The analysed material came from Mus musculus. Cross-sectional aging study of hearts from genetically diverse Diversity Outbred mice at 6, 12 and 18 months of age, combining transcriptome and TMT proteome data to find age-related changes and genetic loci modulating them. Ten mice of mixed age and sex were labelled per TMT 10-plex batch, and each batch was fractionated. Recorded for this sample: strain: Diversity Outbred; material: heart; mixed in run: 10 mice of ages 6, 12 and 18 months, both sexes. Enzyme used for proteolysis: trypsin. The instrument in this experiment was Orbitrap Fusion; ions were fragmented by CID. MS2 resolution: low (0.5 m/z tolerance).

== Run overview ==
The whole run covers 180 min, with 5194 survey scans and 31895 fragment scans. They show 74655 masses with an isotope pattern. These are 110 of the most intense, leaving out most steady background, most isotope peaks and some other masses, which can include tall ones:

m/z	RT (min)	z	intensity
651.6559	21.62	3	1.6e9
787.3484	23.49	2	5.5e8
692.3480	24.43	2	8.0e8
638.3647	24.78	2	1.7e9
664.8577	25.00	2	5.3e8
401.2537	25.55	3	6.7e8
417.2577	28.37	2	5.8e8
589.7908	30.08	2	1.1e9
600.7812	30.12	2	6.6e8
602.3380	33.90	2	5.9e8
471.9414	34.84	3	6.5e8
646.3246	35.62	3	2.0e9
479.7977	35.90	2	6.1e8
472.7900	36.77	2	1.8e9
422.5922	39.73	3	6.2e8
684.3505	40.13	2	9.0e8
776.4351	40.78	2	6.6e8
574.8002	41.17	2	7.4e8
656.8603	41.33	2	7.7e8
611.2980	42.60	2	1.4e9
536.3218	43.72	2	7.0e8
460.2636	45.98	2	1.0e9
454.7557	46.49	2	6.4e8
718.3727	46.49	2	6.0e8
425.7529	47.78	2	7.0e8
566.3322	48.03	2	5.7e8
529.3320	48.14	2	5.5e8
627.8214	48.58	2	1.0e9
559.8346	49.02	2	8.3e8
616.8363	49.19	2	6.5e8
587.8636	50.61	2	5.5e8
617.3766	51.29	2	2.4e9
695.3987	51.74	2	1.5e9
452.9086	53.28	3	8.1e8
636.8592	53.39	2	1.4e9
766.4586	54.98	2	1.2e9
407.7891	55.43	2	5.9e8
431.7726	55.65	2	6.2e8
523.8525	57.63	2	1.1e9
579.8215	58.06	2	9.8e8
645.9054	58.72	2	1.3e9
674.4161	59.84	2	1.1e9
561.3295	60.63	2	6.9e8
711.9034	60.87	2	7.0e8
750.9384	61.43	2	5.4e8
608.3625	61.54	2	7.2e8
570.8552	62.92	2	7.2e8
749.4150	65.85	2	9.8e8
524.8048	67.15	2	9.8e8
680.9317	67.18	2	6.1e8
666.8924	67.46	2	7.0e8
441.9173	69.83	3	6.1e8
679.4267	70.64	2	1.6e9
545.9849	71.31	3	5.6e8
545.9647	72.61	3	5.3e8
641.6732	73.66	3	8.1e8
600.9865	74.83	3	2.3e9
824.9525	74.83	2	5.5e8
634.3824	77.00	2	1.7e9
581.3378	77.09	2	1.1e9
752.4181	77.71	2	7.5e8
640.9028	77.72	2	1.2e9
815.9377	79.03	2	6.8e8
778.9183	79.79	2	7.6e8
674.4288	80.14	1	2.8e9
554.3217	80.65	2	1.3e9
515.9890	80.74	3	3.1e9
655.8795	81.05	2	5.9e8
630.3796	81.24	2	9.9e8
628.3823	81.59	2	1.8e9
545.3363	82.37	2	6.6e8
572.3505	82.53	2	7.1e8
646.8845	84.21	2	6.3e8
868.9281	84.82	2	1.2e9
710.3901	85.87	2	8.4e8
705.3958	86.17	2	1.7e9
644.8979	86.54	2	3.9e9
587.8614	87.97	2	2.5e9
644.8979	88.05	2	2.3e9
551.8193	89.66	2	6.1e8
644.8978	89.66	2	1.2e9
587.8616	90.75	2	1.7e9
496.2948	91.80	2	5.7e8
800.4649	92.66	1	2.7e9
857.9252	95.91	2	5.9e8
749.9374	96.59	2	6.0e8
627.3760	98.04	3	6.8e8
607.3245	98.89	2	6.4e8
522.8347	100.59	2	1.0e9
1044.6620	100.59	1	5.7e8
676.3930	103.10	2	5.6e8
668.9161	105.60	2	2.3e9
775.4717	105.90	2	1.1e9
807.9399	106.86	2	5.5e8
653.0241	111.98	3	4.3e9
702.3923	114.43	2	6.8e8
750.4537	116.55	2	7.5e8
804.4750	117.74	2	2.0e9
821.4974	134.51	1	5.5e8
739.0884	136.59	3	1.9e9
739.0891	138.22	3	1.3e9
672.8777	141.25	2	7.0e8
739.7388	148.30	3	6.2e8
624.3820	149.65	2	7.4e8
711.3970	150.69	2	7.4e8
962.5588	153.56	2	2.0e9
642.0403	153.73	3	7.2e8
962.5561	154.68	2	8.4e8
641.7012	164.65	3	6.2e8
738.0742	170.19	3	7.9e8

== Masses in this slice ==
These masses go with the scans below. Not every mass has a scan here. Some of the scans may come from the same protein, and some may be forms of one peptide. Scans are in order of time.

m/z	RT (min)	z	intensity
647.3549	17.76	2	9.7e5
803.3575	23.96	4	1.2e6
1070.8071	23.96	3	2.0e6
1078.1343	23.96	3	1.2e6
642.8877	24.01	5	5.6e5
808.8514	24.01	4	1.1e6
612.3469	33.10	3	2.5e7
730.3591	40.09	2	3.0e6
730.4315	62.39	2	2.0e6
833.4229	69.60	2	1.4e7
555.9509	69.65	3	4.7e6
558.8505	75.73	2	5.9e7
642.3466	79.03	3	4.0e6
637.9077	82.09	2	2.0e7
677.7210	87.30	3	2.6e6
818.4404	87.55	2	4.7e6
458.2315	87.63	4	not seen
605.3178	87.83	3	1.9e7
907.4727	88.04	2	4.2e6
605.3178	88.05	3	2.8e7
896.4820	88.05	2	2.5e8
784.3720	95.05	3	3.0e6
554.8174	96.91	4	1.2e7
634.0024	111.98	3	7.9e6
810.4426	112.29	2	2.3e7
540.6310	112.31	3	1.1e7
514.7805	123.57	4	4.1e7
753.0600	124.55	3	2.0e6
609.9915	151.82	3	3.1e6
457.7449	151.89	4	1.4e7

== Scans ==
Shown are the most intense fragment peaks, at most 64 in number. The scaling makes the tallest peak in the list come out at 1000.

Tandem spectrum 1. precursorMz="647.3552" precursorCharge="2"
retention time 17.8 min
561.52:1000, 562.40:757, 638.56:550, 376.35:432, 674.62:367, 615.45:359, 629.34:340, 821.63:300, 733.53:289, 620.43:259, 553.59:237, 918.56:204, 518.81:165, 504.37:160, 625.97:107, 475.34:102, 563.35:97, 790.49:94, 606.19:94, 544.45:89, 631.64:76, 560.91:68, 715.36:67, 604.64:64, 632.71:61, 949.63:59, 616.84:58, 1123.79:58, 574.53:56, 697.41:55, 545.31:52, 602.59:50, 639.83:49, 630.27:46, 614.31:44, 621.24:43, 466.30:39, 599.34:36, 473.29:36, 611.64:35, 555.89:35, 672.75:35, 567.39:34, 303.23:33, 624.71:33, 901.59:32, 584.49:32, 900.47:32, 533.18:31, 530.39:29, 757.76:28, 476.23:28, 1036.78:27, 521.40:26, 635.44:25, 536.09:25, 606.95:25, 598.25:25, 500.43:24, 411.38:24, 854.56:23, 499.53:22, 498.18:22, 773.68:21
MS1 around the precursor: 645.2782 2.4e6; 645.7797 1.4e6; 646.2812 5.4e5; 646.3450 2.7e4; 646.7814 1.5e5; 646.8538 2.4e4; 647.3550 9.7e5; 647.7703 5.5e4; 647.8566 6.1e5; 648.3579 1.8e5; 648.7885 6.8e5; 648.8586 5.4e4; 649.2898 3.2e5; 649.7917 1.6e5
Fragment annotation: 376.35 y1 +K(tmt), 504.37 y2 +Q, 561.52 y3 +G, 674.62 y4 +I, 821.63 y5 +M(ox), 411.38 y5 2+, 949.63 y6 +Q, 475.34 y6 2+, 1036.78 y7 +S, 518.81 y7 2+, 1123.79 y8 +S, 473.29 b5, 620.43 b6 +M(ox), 733.53 b7 +I, 790.49 b8 +G, 918.56 b9 +Q, 544.45 y3-NH3, 553.59 y8-H2O 2+, 900.47 b9-H2O, 901.59 b9-NH3, 638.56 precursor-H2O 2+, 621.24 b6 isotope
Putative peptide: AVSSQM(ox)IGQK(tmt)
Reliability: 0.99
Could also be: none found

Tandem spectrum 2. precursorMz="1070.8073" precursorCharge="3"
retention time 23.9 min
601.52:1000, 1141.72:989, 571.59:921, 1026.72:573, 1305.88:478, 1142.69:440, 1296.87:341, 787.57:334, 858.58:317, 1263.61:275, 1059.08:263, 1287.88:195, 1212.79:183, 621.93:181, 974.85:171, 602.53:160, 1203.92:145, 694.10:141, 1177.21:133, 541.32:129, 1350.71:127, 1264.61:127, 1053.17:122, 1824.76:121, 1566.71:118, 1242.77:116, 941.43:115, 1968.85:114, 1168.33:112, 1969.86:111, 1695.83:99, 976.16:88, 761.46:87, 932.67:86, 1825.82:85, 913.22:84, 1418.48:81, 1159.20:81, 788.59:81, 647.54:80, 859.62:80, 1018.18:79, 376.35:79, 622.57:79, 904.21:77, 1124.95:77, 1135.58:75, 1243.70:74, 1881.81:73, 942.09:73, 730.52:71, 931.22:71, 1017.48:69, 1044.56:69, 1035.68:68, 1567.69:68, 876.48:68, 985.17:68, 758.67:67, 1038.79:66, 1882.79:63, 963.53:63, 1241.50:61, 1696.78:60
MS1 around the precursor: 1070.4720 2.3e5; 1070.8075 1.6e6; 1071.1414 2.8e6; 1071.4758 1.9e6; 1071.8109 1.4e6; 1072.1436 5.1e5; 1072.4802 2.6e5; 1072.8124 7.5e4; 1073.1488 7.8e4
Fragment annotation: 376.35 y1 +K(tmt), 601.52 y3 +PQ, 730.52 y4 +E, 787.57 y5 +G, 858.58 y6 +A, 1044.56 y8 +GE, 1141.72 y9 +P, 571.59 y9 2+, 1242.77 y10 +T, 621.93 y10 2+, 694.10 y12 2+ +GS, 758.67 y13 2+ +E, 931.22 y16 2+ +SEE, 974.85 y17 2+ +S, 1038.79 y19 2+ +GA, 761.46 b5, 876.48 b6 +D, 963.53 b7 +S, 1135.58 b9 +GD, 1263.61 b11 +GA, 1350.71 b12 +S, 1566.71 b14 +SE, 1695.83 b15 +E, 1824.76 b16 +E, 913.22 b16 2+, 1881.81 b17 +G, 941.43 b17 2+, 1968.85 b18 +S, 985.17 b18 2+, 1035.68 b19 2+ +T, 1177.21 b22 2+ +PGE, 1212.79 b23 2+ +A, 1305.88 b25 2+ +GE, 1159.20 y22-H2O 2+, 932.67 b17-H2O 2+, 976.16 b18-H2O 2+, 1026.72 b19-H2O 2+, 1296.87 b25-H2O 2+, 1168.33 y22 2+ or b22-H2O 2+, 1418.48 b27 2+ or y27-NH3 2+, 602.53 y3 isotope, 788.59 y5 isotope, 859.62 y6 isotope, 1142.69 y9 isotope, 1243.70 y10 isotope, 1264.61 b11 isotope, 1567.69 b14 isotope, 1696.78 b15 isotope, 1825.82 b16 isotope, 1882.79 b17 isotope, 1969.86 b18 isotope
Putative peptide: (tmt)-EESGEDSGDGASSEEEGSTPGEAGEPQK(tmt)
Reliability: 0.99
Could also be: none found

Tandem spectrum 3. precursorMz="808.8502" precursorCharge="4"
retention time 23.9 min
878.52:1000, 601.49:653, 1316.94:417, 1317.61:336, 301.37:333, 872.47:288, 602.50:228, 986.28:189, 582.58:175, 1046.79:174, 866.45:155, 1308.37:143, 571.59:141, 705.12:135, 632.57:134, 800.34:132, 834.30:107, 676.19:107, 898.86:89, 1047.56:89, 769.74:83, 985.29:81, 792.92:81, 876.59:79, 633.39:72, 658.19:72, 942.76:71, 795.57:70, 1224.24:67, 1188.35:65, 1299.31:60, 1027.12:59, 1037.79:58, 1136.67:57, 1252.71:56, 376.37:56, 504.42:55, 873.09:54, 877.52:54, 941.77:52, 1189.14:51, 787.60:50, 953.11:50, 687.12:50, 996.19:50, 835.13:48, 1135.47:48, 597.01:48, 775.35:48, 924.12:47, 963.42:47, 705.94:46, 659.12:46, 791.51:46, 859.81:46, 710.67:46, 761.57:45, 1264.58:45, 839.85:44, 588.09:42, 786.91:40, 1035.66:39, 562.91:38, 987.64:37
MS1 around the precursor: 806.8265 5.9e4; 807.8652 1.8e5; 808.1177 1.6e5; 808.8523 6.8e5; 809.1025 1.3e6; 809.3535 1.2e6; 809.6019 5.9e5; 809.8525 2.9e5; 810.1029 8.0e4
Relative to scan 2, this peptide measures about 21.97 Da heavier. Recurring here: that scan's b5, b6, b7, b18 2+, b19 2+, y1, y3 and y5. Moved by the same mass, divided by the ion's charge: scan 2's b22 2+ to 1188.35, b25 2+ to 1316.94, y9 2+ to 582.58, y12 2+ to 705.12.
Fragment annotation: 376.37 y1 +K(tmt), 504.42 y2 +Q, 601.49 y3 +P, 301.37 y3 2+, 787.60 y5 +GE, 582.58 y9 2+, 705.12 y12 2+ +GST, 834.30 y14 2+ +EE, 898.86 y15 2+ +E, 761.57 b5, 876.59 b6 +D, 963.42 b7 +S, 985.29 b18 2+, 1035.66 b19 2+ +T, 1188.35 b22 2+ +PGE(na), 1316.94 b25 2+ +AGE, 632.57 b4 or b11 2+, 769.74 y13 2+ or y5-H2O, 602.50 y3 isotope, 877.52 b6 isotope
Putative peptide: (tmt)-EESGEDSGDGASSEEEGSTPGEAGEPQK(tmt) plus a sodium ion in place of a proton (+21.982 Da), site not determined
Reliability: 0.90
Could also be: none found

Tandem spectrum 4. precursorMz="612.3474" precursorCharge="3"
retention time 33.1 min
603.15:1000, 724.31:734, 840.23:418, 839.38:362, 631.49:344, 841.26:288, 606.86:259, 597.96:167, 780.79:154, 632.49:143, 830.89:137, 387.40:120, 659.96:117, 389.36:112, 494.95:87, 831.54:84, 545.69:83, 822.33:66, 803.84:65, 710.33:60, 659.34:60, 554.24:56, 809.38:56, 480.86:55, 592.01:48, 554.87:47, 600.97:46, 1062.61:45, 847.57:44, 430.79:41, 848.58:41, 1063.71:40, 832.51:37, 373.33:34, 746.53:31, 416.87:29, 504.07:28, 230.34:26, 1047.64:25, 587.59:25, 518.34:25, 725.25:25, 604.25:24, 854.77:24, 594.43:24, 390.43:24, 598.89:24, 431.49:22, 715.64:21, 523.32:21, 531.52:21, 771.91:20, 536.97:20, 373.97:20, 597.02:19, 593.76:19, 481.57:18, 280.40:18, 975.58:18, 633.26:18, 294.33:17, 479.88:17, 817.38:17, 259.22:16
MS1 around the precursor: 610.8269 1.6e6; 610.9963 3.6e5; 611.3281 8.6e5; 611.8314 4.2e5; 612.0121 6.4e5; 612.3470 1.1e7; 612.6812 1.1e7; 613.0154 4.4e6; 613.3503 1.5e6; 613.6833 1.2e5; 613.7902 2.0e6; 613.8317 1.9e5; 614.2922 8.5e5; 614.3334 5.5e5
Fragment annotation: 389.36 y3 +ITR, 518.34 y4 +E, 631.49 y5 +I, 746.53 y6 +D, 847.57 y7 +T, 975.58 y8 +Q, 1062.61 y9 +S, 387.40 b3 2+ +(tmt)-K(tmt)GE, 430.79 b4 2+ +S, 494.95 b5 2+ +Q, 545.69 b6 2+ +T, 603.15 b7 2+ +D, 659.34 b8 2+ +I, 724.31 b9 2+ +E, 780.79 b10 2+ +I, 830.89 b11 2+ +T, 390.43 y3 isotope, 632.49 y5 isotope
Putative peptide: (tmt)-K(tmt)GESQTDIEITR
Reliability: 0.99
Could also be: none found

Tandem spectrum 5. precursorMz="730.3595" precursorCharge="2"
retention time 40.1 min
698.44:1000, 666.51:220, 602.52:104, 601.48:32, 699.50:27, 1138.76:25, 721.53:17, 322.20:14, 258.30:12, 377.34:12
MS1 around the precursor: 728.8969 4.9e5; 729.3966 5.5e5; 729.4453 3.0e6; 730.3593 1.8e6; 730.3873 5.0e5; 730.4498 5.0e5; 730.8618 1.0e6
Fragment annotation: 322.20 y2 +M(ox)R, 377.34 b1 +(tmt)-M(ox), 1138.76 b8, 601.48 b3-H2O, 602.52 b3-NH3
Putative peptide: (tmt)-M(ox)IEGVAYEM(ox)R
Reliability: 0.60
Could also be: none found

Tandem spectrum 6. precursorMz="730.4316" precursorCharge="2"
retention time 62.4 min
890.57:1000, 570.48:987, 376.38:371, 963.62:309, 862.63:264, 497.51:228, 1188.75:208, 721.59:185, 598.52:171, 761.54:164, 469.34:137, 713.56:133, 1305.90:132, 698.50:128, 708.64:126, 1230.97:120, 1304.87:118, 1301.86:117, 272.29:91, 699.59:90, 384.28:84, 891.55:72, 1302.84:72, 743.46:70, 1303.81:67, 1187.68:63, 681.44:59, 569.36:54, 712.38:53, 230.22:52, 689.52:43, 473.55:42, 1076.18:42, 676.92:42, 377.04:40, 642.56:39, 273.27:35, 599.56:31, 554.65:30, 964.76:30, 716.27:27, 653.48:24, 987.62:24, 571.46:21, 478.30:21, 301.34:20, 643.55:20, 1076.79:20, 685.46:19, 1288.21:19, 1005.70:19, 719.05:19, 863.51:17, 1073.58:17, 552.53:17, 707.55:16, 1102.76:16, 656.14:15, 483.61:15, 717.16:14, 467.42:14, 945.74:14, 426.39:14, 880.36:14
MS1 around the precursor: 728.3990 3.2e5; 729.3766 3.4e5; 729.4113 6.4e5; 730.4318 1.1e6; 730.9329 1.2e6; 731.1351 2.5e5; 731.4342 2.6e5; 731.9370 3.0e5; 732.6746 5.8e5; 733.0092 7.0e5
Fragment annotation: 376.38 y1 +K(tmt), 570.48 y3 +PP, 862.63 y5 +YE, 963.62 y6 +T, 1076.79 y7 +I, 384.28 b2 +(tmt)-PG, 497.51 b3 +I, 598.52 b4 +T, 761.54 b5 +Y, 890.57 b6 +E, 987.62 b7 +P, 681.44 y4-H2O, 743.46 b5-H2O, 469.34 a3, 721.59 precursor-H2O 2+, 571.46 y3 isotope, 599.56 b4 isotope, 863.51 y5 isotope, 891.55 b6 isotope, 964.76 y6 isotope
Putative peptide: (tmt)-PGITYEPPK(tmt)
Reliability: 0.99
Could also be: none found

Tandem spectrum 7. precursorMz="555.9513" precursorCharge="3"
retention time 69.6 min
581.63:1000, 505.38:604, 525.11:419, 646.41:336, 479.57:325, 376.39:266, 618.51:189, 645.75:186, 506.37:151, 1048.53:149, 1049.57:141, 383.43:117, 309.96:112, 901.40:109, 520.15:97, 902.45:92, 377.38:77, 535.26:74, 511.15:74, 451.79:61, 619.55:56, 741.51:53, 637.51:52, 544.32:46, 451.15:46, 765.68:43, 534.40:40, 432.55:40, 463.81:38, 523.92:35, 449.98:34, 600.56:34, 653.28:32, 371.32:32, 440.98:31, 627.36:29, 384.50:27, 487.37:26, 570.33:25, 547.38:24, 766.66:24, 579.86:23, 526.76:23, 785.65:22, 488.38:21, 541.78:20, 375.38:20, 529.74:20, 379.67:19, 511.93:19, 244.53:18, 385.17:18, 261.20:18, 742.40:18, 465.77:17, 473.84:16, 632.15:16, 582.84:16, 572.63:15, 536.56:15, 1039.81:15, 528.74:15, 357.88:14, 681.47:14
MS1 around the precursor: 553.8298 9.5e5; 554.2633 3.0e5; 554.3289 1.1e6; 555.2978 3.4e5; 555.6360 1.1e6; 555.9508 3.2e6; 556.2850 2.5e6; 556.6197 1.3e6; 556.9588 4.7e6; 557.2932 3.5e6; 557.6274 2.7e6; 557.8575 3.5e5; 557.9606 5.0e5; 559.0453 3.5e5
Fragment annotation: 376.39 y1 +K(tmt), 505.38 y2 +E, 618.51 y3 +L, 309.96 y3 2+, 765.68 y4 +F, 383.43 y4 2+, 520.15 y7 2+ +GGC(cam), 627.36 b3 +(tmt)-SYM(ox), 741.51 b5 +GG, 371.32 b5 2+, 901.40 b6 +C(cam), 1048.53 b7 +F, 525.11 b7 2+, 581.63 b8 2+ +L, 645.75 b9 2+ +E, 487.37 y2-H2O, 600.56 y3-H2O, 377.38 y1 isotope, 506.37 y2 isotope, 619.55 y3 isotope, 742.40 b5 isotope, 766.66 y4 isotope
Putative peptide: (tmt)-SYM(ox)GGC(cam)FLEK(tmt)
Reliability: 0.99
Could also be: none found

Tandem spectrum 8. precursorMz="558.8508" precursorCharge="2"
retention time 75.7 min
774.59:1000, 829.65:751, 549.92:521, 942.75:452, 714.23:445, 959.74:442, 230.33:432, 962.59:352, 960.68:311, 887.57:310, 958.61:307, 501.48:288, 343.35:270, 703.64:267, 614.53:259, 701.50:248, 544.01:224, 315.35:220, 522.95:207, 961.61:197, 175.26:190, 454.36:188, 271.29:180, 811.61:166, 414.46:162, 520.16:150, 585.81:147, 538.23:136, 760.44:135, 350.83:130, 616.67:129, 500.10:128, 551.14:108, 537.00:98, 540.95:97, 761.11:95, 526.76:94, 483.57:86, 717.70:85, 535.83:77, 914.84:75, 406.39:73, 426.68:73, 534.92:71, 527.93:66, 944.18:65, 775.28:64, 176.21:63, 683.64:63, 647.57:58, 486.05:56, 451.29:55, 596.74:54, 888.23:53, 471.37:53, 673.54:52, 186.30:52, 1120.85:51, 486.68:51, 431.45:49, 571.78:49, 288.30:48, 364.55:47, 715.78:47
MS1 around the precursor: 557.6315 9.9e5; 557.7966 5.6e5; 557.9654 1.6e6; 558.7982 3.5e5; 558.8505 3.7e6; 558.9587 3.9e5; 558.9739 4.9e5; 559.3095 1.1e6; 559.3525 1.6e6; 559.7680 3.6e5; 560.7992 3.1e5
Fragment annotation: 175.26 y1 +R, 288.30 y2 +L, 703.64 y6, 774.59 y7 +A, 343.35 b1 +(tmt)-L, 414.46 b2 +A, 501.48 b3 +S, 614.53 b4 +L, 701.50 b5 +S, 829.65 b6 +Q, 942.75 b7 +L, 271.29 y2-NH3, 483.57 b3-H2O, 683.64 b5-H2O, 811.61 b6-H2O, 315.35 a1, 673.54 a5, 549.92 precursor-H2O 2+
Putative peptide: (tmt)-LASLSQLR
Reliability: 0.98
Could also be: none found

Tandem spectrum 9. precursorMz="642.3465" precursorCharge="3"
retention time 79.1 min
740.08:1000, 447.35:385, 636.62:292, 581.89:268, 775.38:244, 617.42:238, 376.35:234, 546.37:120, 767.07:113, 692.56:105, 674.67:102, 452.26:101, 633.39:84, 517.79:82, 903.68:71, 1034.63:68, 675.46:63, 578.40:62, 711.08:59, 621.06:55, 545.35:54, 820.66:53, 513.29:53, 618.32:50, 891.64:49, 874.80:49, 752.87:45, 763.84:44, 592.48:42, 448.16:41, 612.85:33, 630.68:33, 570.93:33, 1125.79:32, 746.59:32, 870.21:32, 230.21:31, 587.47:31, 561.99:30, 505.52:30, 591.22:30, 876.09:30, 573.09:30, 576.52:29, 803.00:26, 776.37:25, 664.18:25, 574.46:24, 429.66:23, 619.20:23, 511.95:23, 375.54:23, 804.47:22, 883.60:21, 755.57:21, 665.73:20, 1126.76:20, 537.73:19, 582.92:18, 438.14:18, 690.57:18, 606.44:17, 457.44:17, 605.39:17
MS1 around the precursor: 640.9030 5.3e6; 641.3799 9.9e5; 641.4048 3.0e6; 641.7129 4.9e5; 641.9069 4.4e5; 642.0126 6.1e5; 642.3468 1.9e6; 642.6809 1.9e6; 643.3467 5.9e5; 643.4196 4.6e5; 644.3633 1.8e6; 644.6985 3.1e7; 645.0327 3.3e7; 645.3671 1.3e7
Fragment annotation: 376.35 y1 +K(tmt), 447.35 y2 +A, 578.40 y3 +M, 692.56 y4 +N, 891.64 y7 +GAA, 511.95 y8 2+ +M, 545.35 b3 +(tmt)-DTV, 804.47 b6 +TTG, 903.68 b7 +V, 452.26 b7 2+, 1034.63 b8 +M, 517.79 b8 2+, 546.37 b9 2+ +G, 581.89 b10 2+ +A, 617.42 b11 2+ +A, 674.67 b12 2+ +N, 740.08 b13 2+ +M, 775.38 b14 2+ +A, 636.62 precursor-H2O 3+, 448.16 y2 isotope
Putative peptide: (tmt)-DTVTTGVMGAANMAK(tmt)
Reliability: 0.99
Could also be: none found

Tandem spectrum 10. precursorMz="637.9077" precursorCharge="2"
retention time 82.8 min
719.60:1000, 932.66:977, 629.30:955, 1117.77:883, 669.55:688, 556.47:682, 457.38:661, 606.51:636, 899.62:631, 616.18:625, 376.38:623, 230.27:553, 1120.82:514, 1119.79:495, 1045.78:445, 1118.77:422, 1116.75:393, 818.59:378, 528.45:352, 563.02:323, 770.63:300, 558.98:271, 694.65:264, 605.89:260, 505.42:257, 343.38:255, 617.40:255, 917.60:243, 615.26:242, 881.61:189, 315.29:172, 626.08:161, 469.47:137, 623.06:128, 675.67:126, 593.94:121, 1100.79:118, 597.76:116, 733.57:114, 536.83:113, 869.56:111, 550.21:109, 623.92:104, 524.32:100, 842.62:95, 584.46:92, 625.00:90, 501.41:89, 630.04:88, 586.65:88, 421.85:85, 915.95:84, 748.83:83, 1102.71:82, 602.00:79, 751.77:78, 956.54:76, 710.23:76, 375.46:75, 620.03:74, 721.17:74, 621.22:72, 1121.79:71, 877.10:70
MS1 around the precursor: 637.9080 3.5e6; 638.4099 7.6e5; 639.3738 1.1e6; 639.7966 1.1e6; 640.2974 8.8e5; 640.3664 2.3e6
Fragment annotation: 376.38 y1 +K(tmt), 505.42 y2 +E, 606.51 y3 +T, 719.60 y4 +L, 818.59 y5 +V, 932.66 y6 +N, 343.38 b1 +(tmt)-L, 457.38 b2 +N, 556.47 b3 +V, 669.55 b4 +L, 770.63 b5 +T, 899.62 b6 +E, 881.61 b6-H2O, 315.29 a1, 528.45 a3, 629.30 precursor-H2O 2+
Putative peptide: (tmt)-LNVLTEK(tmt)
Reliability: 0.90
Could also be: (tmt)-INVLTEK(tmt) - 0.05
The sequence fits with Ile and with Leu.

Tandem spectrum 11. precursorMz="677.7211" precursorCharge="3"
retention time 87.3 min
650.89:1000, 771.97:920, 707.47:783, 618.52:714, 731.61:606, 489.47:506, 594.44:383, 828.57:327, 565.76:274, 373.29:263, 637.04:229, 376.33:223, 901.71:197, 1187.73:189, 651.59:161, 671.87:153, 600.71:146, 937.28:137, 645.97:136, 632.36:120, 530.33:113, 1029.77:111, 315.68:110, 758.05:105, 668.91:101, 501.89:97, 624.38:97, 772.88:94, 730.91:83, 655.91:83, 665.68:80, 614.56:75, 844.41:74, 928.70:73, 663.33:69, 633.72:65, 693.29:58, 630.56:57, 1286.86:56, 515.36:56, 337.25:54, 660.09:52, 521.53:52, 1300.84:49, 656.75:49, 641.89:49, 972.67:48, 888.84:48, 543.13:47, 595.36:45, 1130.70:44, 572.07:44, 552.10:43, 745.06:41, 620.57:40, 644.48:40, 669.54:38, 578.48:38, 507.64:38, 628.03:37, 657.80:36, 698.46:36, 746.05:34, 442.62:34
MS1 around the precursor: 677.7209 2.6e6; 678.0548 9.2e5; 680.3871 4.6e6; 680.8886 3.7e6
Fragment annotation: 376.33 y1 +K(tmt), 489.47 y2 +I, 618.52 y3 +E, 731.61 y4 +L, 901.71 y6 +GL, 972.67 y7 +A, 1029.77 y8 +G, 1286.86 y11 +VGT, 630.56 b3 +(tmt)-RED, 315.68 b3 2+, 373.29 b4 2+ +D, 844.41 b5 +V, 501.89 b7 2+ +GT, 530.33 b8 2+ +G, 1130.70 b9 +A, 1300.84 b11 +GL, 650.89 b11 2+, 707.47 b12 2+ +L, 771.97 b13 2+ +E, 828.57 b14 2+ +I, 641.89 b11-H2O 2+, 698.46 b12-H2O 2+, 565.76 b9 2+ or y9 2+, 594.44 y10 2+ or b10 2+, 1187.73 b10 or y10, 671.87 precursor-H2O 3+
Putative peptide: (tmt)-REDDVGTGAGLLEIK(tmt)
Reliability: 0.99
Could also be: none found

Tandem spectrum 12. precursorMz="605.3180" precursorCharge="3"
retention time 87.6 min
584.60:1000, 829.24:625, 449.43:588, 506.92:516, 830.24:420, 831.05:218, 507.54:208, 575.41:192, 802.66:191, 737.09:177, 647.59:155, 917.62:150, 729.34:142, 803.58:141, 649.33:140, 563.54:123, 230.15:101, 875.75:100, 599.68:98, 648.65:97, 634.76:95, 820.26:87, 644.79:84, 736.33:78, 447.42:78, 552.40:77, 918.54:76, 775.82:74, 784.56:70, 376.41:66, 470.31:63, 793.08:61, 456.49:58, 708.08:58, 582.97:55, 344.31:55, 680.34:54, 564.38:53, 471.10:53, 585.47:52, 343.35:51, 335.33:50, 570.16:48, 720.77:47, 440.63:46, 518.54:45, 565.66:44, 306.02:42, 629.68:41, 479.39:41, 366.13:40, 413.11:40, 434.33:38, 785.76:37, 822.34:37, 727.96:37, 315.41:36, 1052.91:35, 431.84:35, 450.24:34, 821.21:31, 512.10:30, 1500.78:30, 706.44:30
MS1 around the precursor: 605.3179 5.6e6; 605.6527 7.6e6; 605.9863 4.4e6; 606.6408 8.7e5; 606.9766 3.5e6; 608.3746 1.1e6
Fragment annotation: 376.41 y1 +K(tmt), 447.42 y2 +A, 518.54 y3 +A, 647.59 y4 +E, 875.75 y6 +LD, 506.92 y7 2+ +D(na), 644.79 y9 2+ +C(cam)D, 343.35 b1 +(tmt)-I, 456.49 b2 +L, 802.66 b5 +AC(cam)D, 470.31 b6 2+ +D(na), 584.60 b8 2+ +LD, 629.68 y4-H2O, 784.56 b5-H2O, 575.41 b8-H2O 2+, 315.41 a1, 599.68 precursor-H2O 3+, 785.76 b5-H2O isotope
Putative peptide: (tmt)-ILAC(cam)DDLDEAAK(tmt), carrying a sodium ion in place of a proton (+21.982 Da) at an undetermined site
Reliability: 0.90
Could also be: none found

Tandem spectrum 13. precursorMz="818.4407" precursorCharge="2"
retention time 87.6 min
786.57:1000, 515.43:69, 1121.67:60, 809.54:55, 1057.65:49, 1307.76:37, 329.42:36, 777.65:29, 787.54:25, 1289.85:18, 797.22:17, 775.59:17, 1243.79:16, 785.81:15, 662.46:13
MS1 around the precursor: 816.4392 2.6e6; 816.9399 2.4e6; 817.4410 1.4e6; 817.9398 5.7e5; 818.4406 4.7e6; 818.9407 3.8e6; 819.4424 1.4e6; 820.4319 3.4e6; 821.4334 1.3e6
Fragment annotation: 1121.67 y10, 515.43 b3 +(tmt)-VAD, 662.46 b4 +F, 775.59 b5 +I, 809.54 precursor-H2O 2+
Putative peptide: (tmt)-VADFIM(ox)QGTVPGR
Reliability: 0.90
Could also be: none found

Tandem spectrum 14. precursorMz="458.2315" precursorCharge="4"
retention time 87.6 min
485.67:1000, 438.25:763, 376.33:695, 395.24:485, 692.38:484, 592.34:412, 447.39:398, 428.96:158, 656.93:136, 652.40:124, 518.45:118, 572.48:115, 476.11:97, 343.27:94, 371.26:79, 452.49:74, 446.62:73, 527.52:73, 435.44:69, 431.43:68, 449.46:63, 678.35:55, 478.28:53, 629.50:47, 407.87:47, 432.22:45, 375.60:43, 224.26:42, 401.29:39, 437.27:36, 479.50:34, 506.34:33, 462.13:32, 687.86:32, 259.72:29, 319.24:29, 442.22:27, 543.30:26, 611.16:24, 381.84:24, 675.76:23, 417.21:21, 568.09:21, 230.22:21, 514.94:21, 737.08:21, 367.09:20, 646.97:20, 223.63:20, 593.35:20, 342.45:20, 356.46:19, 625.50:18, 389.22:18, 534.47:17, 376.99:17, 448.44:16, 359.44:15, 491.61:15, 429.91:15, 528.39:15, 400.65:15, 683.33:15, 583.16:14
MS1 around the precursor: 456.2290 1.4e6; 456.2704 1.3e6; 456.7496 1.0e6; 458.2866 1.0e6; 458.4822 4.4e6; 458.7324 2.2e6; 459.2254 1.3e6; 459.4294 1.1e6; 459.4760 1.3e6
Against scan 12, this peptide measures about 15.96 Da heavier. Shared peaks include that scan's b1, y1, y2 and y3. Shifted by that mass, divided by the ion's charge: that scan's b6 2+ to 478.28, b8 2+ to 592.34, y7 2+ to 514.94, y9 2+ to 652.40.
Fragment annotation: 376.33 y1 +K(tmt), 447.39 y2 +A, 518.45 y3 +A, 438.25 y6 2+ +LDE, 514.94 y7 2+ +D(ca), 572.48 y8 2+ +D, 652.40 y9 2+ +C(cam), 687.86 y10 2+ +A, 343.27 b1 +(tmt)-I, 527.52 b3 +LA, 478.28 b6 2+ +C(cam)DD(ca), 592.34 b8 2+ +LD, 656.93 b9 2+ +E, 692.38 b10 2+ +A, 448.44 y2 isotope, 528.39 b3 isotope
Putative peptide: (tmt)-ILAC(cam)DDLDEAAK(tmt) + a calcium ion in place of two protons (+37.947 Da) (site open)
Reliability: 0.90
Could also be: none found

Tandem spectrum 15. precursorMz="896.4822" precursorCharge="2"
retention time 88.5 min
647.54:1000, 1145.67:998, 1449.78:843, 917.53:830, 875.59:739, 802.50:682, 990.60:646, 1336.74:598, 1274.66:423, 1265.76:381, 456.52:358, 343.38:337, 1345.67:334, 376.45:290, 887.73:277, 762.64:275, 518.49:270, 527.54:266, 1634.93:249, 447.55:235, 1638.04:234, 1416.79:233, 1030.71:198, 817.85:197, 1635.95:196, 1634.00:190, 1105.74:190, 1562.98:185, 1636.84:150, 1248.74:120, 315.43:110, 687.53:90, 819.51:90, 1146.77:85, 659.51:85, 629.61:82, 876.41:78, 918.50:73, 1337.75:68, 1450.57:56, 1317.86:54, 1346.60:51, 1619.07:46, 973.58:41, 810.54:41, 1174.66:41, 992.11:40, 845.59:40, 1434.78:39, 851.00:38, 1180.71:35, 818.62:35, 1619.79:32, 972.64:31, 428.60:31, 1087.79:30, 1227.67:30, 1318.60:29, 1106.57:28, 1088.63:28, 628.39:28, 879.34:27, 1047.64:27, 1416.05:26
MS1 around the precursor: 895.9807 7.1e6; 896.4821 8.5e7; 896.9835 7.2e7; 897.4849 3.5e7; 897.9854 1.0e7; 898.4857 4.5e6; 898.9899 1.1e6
Against scan 12, this peptide measures about 21.98 Da lighter. Recurring here: that scan's b1, b2, b5, y1, y2, y3, y4 and y6.
Fragment annotation: 376.45 y1 +K(tmt), 447.55 y2 +A, 518.49 y3 +A, 647.54 y4 +E, 762.64 y5 +D, 875.59 y6 +L, 990.60 y7 +D, 1105.74 y8 +D, 1265.76 y9 +C(cam), 1336.74 y10 +A, 1449.78 y11 +L, 343.38 b1 +(tmt)-I, 456.52 b2 +L, 527.54 b3 +A, 687.53 b4 +C(cam), 802.50 b5 +D, 917.53 b6 +D, 1030.71 b7 +L, 1145.67 b8 +D, 1274.66 b9 +E, 1345.67 b10 +A, 1416.79 b11 +A, 972.64 y7-H2O, 973.58 y7-NH3, 1087.79 y8-H2O, 1248.74 y9-NH3, 1318.60 y10-H2O, 315.43 a1, 428.60 a2, 659.51 a4, 1317.86 a10, 887.73 precursor-H2O 2+, 876.41 y6 isotope, 918.50 b6 isotope, 1106.57 y8 isotope, 1146.77 b8 isotope, 1337.75 y10 isotope, 1346.60 b10 isotope
Putative peptide: (tmt)-ILAC(cam)DDLDEAAK(tmt)
Reliability: 0.99
Could also be: none found

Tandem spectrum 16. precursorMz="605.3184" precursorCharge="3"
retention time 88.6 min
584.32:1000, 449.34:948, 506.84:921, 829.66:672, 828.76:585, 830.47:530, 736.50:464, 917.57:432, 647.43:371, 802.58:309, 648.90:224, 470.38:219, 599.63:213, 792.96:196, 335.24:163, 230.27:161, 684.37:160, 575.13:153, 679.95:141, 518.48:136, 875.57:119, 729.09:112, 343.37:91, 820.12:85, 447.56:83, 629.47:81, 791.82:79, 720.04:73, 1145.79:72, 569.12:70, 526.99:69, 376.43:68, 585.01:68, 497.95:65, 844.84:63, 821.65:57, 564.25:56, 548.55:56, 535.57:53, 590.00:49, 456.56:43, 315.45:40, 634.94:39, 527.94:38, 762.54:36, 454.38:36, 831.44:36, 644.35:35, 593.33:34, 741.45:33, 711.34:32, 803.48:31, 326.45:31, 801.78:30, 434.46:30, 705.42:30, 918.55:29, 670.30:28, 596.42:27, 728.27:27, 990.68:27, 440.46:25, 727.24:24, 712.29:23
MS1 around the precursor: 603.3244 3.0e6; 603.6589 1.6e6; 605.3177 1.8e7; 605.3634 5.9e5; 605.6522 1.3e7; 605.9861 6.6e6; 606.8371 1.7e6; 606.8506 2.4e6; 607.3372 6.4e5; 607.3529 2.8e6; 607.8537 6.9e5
Same precursor as scan 12. The peaks in common include that scan's b8 2+, y1, y2, y3, y4, y6, y7 2+ and y9 2+.
Fragment annotation: 376.43 y1 +K(tmt), 447.56 y2 +A, 518.48 y3 +A, 647.43 y4 +E, 762.54 y5 +D, 875.57 y6 +L, 506.84 y7 2+ +D(na), 644.35 y9 2+ +C(cam)D, 679.95 y10 2+ +A, 736.50 y11 2+ +L, 343.37 b1 +(tmt)-I, 456.56 b2 +L, 802.58 b5 +AC(cam)D, 470.38 b6 2+ +D(na), 526.99 b7 2+ +L, 584.32 b8 2+ +D, 648.90 b9 2+ +E, 684.37 b10 2+ +A, 720.04 b11 2+ +A, 629.47 y4-H2O, 599.63 precursor-H2O 3+, 803.48 b5 isotope
Putative peptide: (tmt)-ILAC(cam)DDLDEAAK(tmt), carrying a sodium ion in place of a proton (+21.982 Da) at an undetermined site
Reliability: 0.90
Could also be: none found

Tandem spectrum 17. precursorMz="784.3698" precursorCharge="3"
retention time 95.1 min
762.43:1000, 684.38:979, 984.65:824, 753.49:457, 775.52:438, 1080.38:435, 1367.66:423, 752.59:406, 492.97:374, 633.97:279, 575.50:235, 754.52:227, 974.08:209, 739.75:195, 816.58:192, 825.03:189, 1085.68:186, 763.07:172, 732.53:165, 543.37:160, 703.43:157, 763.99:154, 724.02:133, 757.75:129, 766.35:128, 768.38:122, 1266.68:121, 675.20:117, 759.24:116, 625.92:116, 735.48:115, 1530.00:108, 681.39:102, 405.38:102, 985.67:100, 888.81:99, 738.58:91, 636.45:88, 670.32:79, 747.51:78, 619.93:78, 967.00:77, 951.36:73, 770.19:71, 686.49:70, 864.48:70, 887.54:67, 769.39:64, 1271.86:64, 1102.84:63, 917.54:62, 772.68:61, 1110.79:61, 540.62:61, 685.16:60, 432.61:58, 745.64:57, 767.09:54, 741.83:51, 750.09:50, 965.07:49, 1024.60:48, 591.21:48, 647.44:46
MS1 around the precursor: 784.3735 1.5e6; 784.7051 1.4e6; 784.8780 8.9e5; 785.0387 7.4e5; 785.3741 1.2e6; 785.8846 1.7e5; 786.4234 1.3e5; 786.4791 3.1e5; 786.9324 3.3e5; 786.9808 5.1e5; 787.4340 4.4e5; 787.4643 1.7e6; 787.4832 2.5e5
Fragment annotation: 405.38 y3 +TER, 575.50 y5 +GL, 703.43 y6 +Q, 816.58 y7 +L, 887.54 y8 +A, 984.65 y9 +P, 492.97 y9 2+, 1085.68 y10 +T, 543.37 y10 2+, 1271.86 y11 +W, 636.45 y11 2+, 647.44 b3 +(tmt)-C(cam)QE, 864.48 b5 +GC(cam), 951.36 b6 +S, 1266.68 b8 +EW, 633.97 b8 2+, 1367.66 b9 +T, 684.38 b9 2+, 768.38 b11 2+ +PA, 888.81 b13 2+ +LQ, 974.08 b15 2+ +GL, 1024.60 b16 2+ +T, 735.48 y13-H2O 2+, 724.02 b10-H2O 2+, 965.07 b15-H2O 2+, 1080.38 b7 or b17-H2O 2+, 985.67 y9 isotope
Putative peptide: (tmt)-C(cam)QEGC(cam)SEWTPALQGLTER
Reliability: 0.99
Could also be: none found

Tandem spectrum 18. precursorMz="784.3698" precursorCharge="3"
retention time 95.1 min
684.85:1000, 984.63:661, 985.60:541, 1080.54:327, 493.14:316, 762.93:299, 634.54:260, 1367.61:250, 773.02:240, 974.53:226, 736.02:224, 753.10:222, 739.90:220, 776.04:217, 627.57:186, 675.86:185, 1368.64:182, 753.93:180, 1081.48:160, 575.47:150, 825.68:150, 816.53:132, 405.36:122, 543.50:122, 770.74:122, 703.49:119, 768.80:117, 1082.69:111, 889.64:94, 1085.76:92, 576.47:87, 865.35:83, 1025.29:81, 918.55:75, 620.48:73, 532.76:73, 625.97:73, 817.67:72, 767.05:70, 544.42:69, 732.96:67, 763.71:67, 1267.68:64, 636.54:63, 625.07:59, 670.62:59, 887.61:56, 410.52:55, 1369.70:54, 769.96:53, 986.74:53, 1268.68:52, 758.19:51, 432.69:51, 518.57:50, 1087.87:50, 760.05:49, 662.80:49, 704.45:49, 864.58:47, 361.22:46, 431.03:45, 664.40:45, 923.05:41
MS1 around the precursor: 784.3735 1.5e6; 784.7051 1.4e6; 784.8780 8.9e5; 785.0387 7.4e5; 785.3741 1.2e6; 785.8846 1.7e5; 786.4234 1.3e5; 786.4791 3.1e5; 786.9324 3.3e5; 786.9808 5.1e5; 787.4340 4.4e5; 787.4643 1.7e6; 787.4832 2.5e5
Same precursor as scan 17 and at about the same time. The peaks in common include that scan's y6, y7, y8, y9, y9 2+, y10, y10 2+ and y11 2+.
Fragment annotation: 405.36 y3 +TER, 575.47 y5 +GL, 703.49 y6 +Q, 816.53 y7 +L, 887.61 y8 +A, 984.63 y9 +P, 493.14 y9 2+, 1085.76 y10 +T, 543.50 y10 2+, 636.54 y11 2+ +W, 704.45 b4, 864.58 b5 +C(cam), 1080.54 b7 +SE, 1367.61 b9 +WT, 732.96 b10 2+ +P, 768.80 b11 2+ +A, 627.57 y11-H2O 2+, 817.67 y7 isotope, 1081.48 b7 isotope, 1368.64 b9 isotope
Putative peptide: (tmt)-C(cam)QEGC(cam)SEWTPALQGLTER
Reliability: 0.99
Could also be: none found

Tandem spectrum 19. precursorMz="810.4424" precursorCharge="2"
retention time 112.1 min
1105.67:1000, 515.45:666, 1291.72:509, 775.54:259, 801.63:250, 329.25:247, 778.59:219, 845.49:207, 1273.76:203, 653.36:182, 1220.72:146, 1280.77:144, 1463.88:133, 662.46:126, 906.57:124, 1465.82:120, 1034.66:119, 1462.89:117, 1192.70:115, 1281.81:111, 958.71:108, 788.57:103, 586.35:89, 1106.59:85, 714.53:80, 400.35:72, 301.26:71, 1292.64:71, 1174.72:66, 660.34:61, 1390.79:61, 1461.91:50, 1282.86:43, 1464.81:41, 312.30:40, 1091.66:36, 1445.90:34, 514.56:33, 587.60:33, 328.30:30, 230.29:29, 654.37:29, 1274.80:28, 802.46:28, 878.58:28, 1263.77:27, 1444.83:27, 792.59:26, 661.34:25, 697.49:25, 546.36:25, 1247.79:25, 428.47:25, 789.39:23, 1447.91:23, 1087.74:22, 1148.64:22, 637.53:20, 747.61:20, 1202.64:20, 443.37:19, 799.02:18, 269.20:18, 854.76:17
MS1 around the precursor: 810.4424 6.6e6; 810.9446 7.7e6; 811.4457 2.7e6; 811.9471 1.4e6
Against scan 13, the neutral mass is about 16.00 Da lighter. Recurring here: that scan's b3, b4 and b5. Moved by the same mass: scan 13's y10 to 1105.67.
Fragment annotation: 428.47 y4, 586.35 y6 +GT, 714.53 y7 +Q, 845.49 y8 +M, 958.71 y9 +I, 1105.67 y10 +F, 1220.72 y11 +D, 1291.72 y12 +A, 400.35 b2 +(tmt)-VA, 515.45 b3 +D, 662.46 b4 +F, 775.54 b5 +I, 906.57 b6 +M, 1034.66 b7 +Q, 1091.66 b8 +G, 1192.70 b9 +T, 1445.90 b12 +VPG, 312.30 y3-NH3, 697.49 y7-NH3, 1087.74 y10-H2O, 1202.64 y11-H2O, 1174.72 b9-H2O, 301.26 a1, 878.58 a6, 1263.77 a10, 329.25 y3 or b1, 1273.76 b10-H2O or y12-H2O, 801.63 precursor-H2O 2+, 1106.59 y10 isotope, 1292.64 y12 isotope
Putative peptide: (tmt)-VADFIMQGTVPGR
Reliability: 0.99
Could also be: none found

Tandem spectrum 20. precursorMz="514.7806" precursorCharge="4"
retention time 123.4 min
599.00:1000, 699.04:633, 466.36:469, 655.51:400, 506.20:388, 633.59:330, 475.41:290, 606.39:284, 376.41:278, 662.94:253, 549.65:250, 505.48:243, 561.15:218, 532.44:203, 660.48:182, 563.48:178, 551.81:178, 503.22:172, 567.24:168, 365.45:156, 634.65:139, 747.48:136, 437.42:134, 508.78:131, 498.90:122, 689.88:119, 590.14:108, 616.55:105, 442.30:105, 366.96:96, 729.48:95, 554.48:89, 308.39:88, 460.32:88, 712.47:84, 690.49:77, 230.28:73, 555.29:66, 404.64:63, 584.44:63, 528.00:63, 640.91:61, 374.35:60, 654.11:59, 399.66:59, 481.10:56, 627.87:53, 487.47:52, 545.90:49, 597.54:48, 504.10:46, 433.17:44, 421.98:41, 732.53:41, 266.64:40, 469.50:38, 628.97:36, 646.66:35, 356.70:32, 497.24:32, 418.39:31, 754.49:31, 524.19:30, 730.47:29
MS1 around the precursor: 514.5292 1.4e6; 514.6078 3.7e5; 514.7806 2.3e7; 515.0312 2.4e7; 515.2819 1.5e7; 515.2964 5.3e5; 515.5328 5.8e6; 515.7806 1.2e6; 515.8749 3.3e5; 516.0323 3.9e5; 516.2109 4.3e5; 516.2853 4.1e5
Fragment annotation: -
Putative peptide: unidentified

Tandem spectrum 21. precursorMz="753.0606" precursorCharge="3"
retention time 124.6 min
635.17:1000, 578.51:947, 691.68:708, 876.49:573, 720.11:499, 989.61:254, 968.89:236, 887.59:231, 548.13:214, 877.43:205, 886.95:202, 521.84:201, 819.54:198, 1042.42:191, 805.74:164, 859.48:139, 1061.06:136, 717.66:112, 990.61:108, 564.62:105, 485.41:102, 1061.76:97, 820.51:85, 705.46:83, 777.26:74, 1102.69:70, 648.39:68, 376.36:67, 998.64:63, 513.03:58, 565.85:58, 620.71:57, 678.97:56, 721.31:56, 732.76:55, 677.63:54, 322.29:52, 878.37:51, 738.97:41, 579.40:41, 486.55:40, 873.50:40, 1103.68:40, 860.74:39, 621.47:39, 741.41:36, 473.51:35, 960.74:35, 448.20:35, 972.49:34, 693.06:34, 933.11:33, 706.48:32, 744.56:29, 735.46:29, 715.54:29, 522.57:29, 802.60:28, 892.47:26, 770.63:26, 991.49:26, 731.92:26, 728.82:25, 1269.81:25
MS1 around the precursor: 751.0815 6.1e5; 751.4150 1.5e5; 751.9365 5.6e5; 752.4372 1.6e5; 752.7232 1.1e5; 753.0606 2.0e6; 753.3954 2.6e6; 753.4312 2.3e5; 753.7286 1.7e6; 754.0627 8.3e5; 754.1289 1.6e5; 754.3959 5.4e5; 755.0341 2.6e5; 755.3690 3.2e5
Fragment annotation: 322.29 y2 +FR, 485.41 y3 +Y, 648.39 y4 +Y, 705.46 y5 +G, 819.54 y6 +N, 876.49 y7 +G, 989.61 y8 +I, 1102.69 y9 +I, 521.84 b7 2+, 578.51 b8 2+ +L, 635.17 b9 2+ +I, 691.68 b10 2+ +I, 720.11 b11 2+ +G, 777.26 b12 2+ +N, 805.74 b13 2+ +G, 968.89 b15 2+ +YY, 1042.42 b16 2+ +F, 859.48 y7-NH3, 486.55 y3 isotope, 706.48 y5 isotope, 820.51 y6 isotope, 877.43 y7 isotope, 990.61 y8 isotope, 1103.68 y9 isotope
Putative peptide: (tmt)-THC(cam)VVSELIIGNGYYFR
Reliability: 0.99
Could also be: none found

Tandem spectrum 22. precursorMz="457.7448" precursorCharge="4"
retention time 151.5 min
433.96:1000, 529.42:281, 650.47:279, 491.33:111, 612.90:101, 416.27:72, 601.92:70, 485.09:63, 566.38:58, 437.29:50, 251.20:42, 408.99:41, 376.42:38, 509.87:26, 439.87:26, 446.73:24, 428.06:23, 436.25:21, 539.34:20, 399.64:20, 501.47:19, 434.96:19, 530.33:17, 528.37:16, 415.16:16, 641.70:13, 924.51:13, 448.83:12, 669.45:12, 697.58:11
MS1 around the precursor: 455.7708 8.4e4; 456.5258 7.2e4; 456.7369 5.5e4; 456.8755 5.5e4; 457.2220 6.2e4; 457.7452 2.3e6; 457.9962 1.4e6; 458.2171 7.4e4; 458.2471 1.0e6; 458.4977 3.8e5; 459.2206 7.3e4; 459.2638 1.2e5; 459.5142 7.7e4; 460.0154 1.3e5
Fragment annotation: 491.33 y2 +DK(tmt), 509.87 y6 2+, 566.38 y7 2+ +L, 601.92 y8 2+ +A, 650.47 y9 2+ +P, 416.27 b2 +(tmt)-EG, 529.42 b3 +I, 612.90 b9 2+, 530.33 b3 isotope
Putative peptide: (tmt)-EGIPALDNFLDK(tmt) and a calcium ion in place of two protons (+37.947 Da), position not fixed by the fragments
Reliability: 0.90
Could also be: none found

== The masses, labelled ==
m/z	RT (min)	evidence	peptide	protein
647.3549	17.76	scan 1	AVSSQM(ox)IGQK(tmt)	Sucla2
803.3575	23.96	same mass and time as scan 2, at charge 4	(tmt)-EESGEDSGDGASSEEEGSTPGEAGEPQK(tmt)	Srl
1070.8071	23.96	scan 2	(tmt)-EESGEDSGDGASSEEEGSTPGEAGEPQK(tmt)	Srl
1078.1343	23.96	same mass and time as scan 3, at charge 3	(tmt)-EESGEDSGDGASSEEEGSTPGEAGEPQK(tmt) + a sodium ion in place of a proton (+21.982 Da) (site open)	Srl
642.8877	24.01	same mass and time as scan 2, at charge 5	(tmt)-EESGEDSGDGASSEEEGSTPGEAGEPQK(tmt)	Srl
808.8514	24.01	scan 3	(tmt)-EESGEDSGDGASSEEEGSTPGEAGEPQK(tmt) plus a sodium ion in place of a proton (+21.982 Da), site not determined	Srl
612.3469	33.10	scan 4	(tmt)-K(tmt)GESQTDIEITR	Cct3
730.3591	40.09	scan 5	(tmt)-M(ox)IEGVAYEM(ox)R (uncertain)	Mybpc3, if the peptide is right
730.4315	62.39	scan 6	(tmt)-PGITYEPPK(tmt)	Mybpc3
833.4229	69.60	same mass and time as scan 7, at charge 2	(tmt)-SYM(ox)GGC(cam)FLEK(tmt)	Srl (or a close relative)
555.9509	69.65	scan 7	(tmt)-SYM(ox)GGC(cam)FLEK(tmt)	Srl (or a close relative)
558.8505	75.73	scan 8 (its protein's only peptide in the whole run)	(tmt)-LASLSQLR	Lsmem2 (rests on one peptide)
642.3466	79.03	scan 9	(tmt)-DTVTTGVMGAANMAK(tmt)	Plin4
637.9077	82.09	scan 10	(tmt)-LNVLTEK(tmt)	Mylk3 (or a close relative)
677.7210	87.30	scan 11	(tmt)-REDDVGTGAGLLEIK(tmt)	Cct3
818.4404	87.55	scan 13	(tmt)-VADFIM(ox)QGTVPGR	Mylk3
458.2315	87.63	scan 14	(tmt)-ILAC(cam)DDLDEAAK(tmt), carrying a calcium ion in place of two protons (+37.947 Da) at an undetermined site	Sucla2
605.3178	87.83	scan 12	(tmt)-ILAC(cam)DDLDEAAK(tmt) and a sodium ion in place of a proton (+21.982 Da), position not fixed by the fragments	Sucla2
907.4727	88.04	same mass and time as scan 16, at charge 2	(tmt)-ILAC(cam)DDLDEAAK(tmt) with a sodium ion in place of a proton (+21.982 Da) (unlocalised)	Sucla2
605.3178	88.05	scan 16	(tmt)-ILAC(cam)DDLDEAAK(tmt) + a sodium ion in place of a proton (+21.982 Da) (site open)	Sucla2
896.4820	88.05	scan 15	(tmt)-ILAC(cam)DDLDEAAK(tmt)	Sucla2
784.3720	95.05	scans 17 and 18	(tmt)-C(cam)QEGC(cam)SEWTPALQGLTER	Mybpc3
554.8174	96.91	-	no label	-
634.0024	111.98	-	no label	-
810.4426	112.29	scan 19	(tmt)-VADFIMQGTVPGR	Mylk3
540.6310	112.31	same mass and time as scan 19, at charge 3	(tmt)-VADFIMQGTVPGR	Mylk3
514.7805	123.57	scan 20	no label	-
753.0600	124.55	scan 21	(tmt)-THC(cam)VVSELIIGNGYYFR	Mybpc3
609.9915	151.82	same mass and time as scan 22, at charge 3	(tmt)-EGIPALDNFLDK(tmt) plus a calcium ion in place of two protons (+37.947 Da), site not determined	Eef2
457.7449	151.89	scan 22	(tmt)-EGIPALDNFLDK(tmt) with a calcium ion in place of two protons (+37.947 Da); the site is not settled	Eef2

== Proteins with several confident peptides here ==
- Scans 1, 12, 14, 15 and 16: 2 peptides of Succinate--CoA ligase [ADP-forming] subunit beta, mitochondrial (Sucla2, Q9Z2I9). These scans cover residues 130-139 and 427-438 of its 463 residues.
- Scans 2, 3 and 7: 2 peptides of Isoform 2 of Sarcalumenin (Srl, Q7TQ48-1). These scans cover residues 379-406 and 858-867 of its 910 residues. 1 of the peptides could also come from a close relative.
- Scans 4 and 11: 2 peptides of T-complex protein 1 subunit gamma (Cct3, P80318). These scans cover residues 249-260 and 339-353 of its 545 residues.
- Scans 6, 17, 18 and 21: 3 peptides of Myosin-binding protein C, cardiac-type (Mybpc3, O70468). These scans cover residues 905-922, 1118-1134 and 1159-1167 of its 1270 residues. Scan 5 may belong here too.
- Scans 10, 13 and 19: 2 peptides of Myosin light chain kinase 3 (Mylk3, Q3UIZ8). These scans cover residues 32-38 and 140-152 of its 795 residues. 1 of the peptides could also come from a close relative.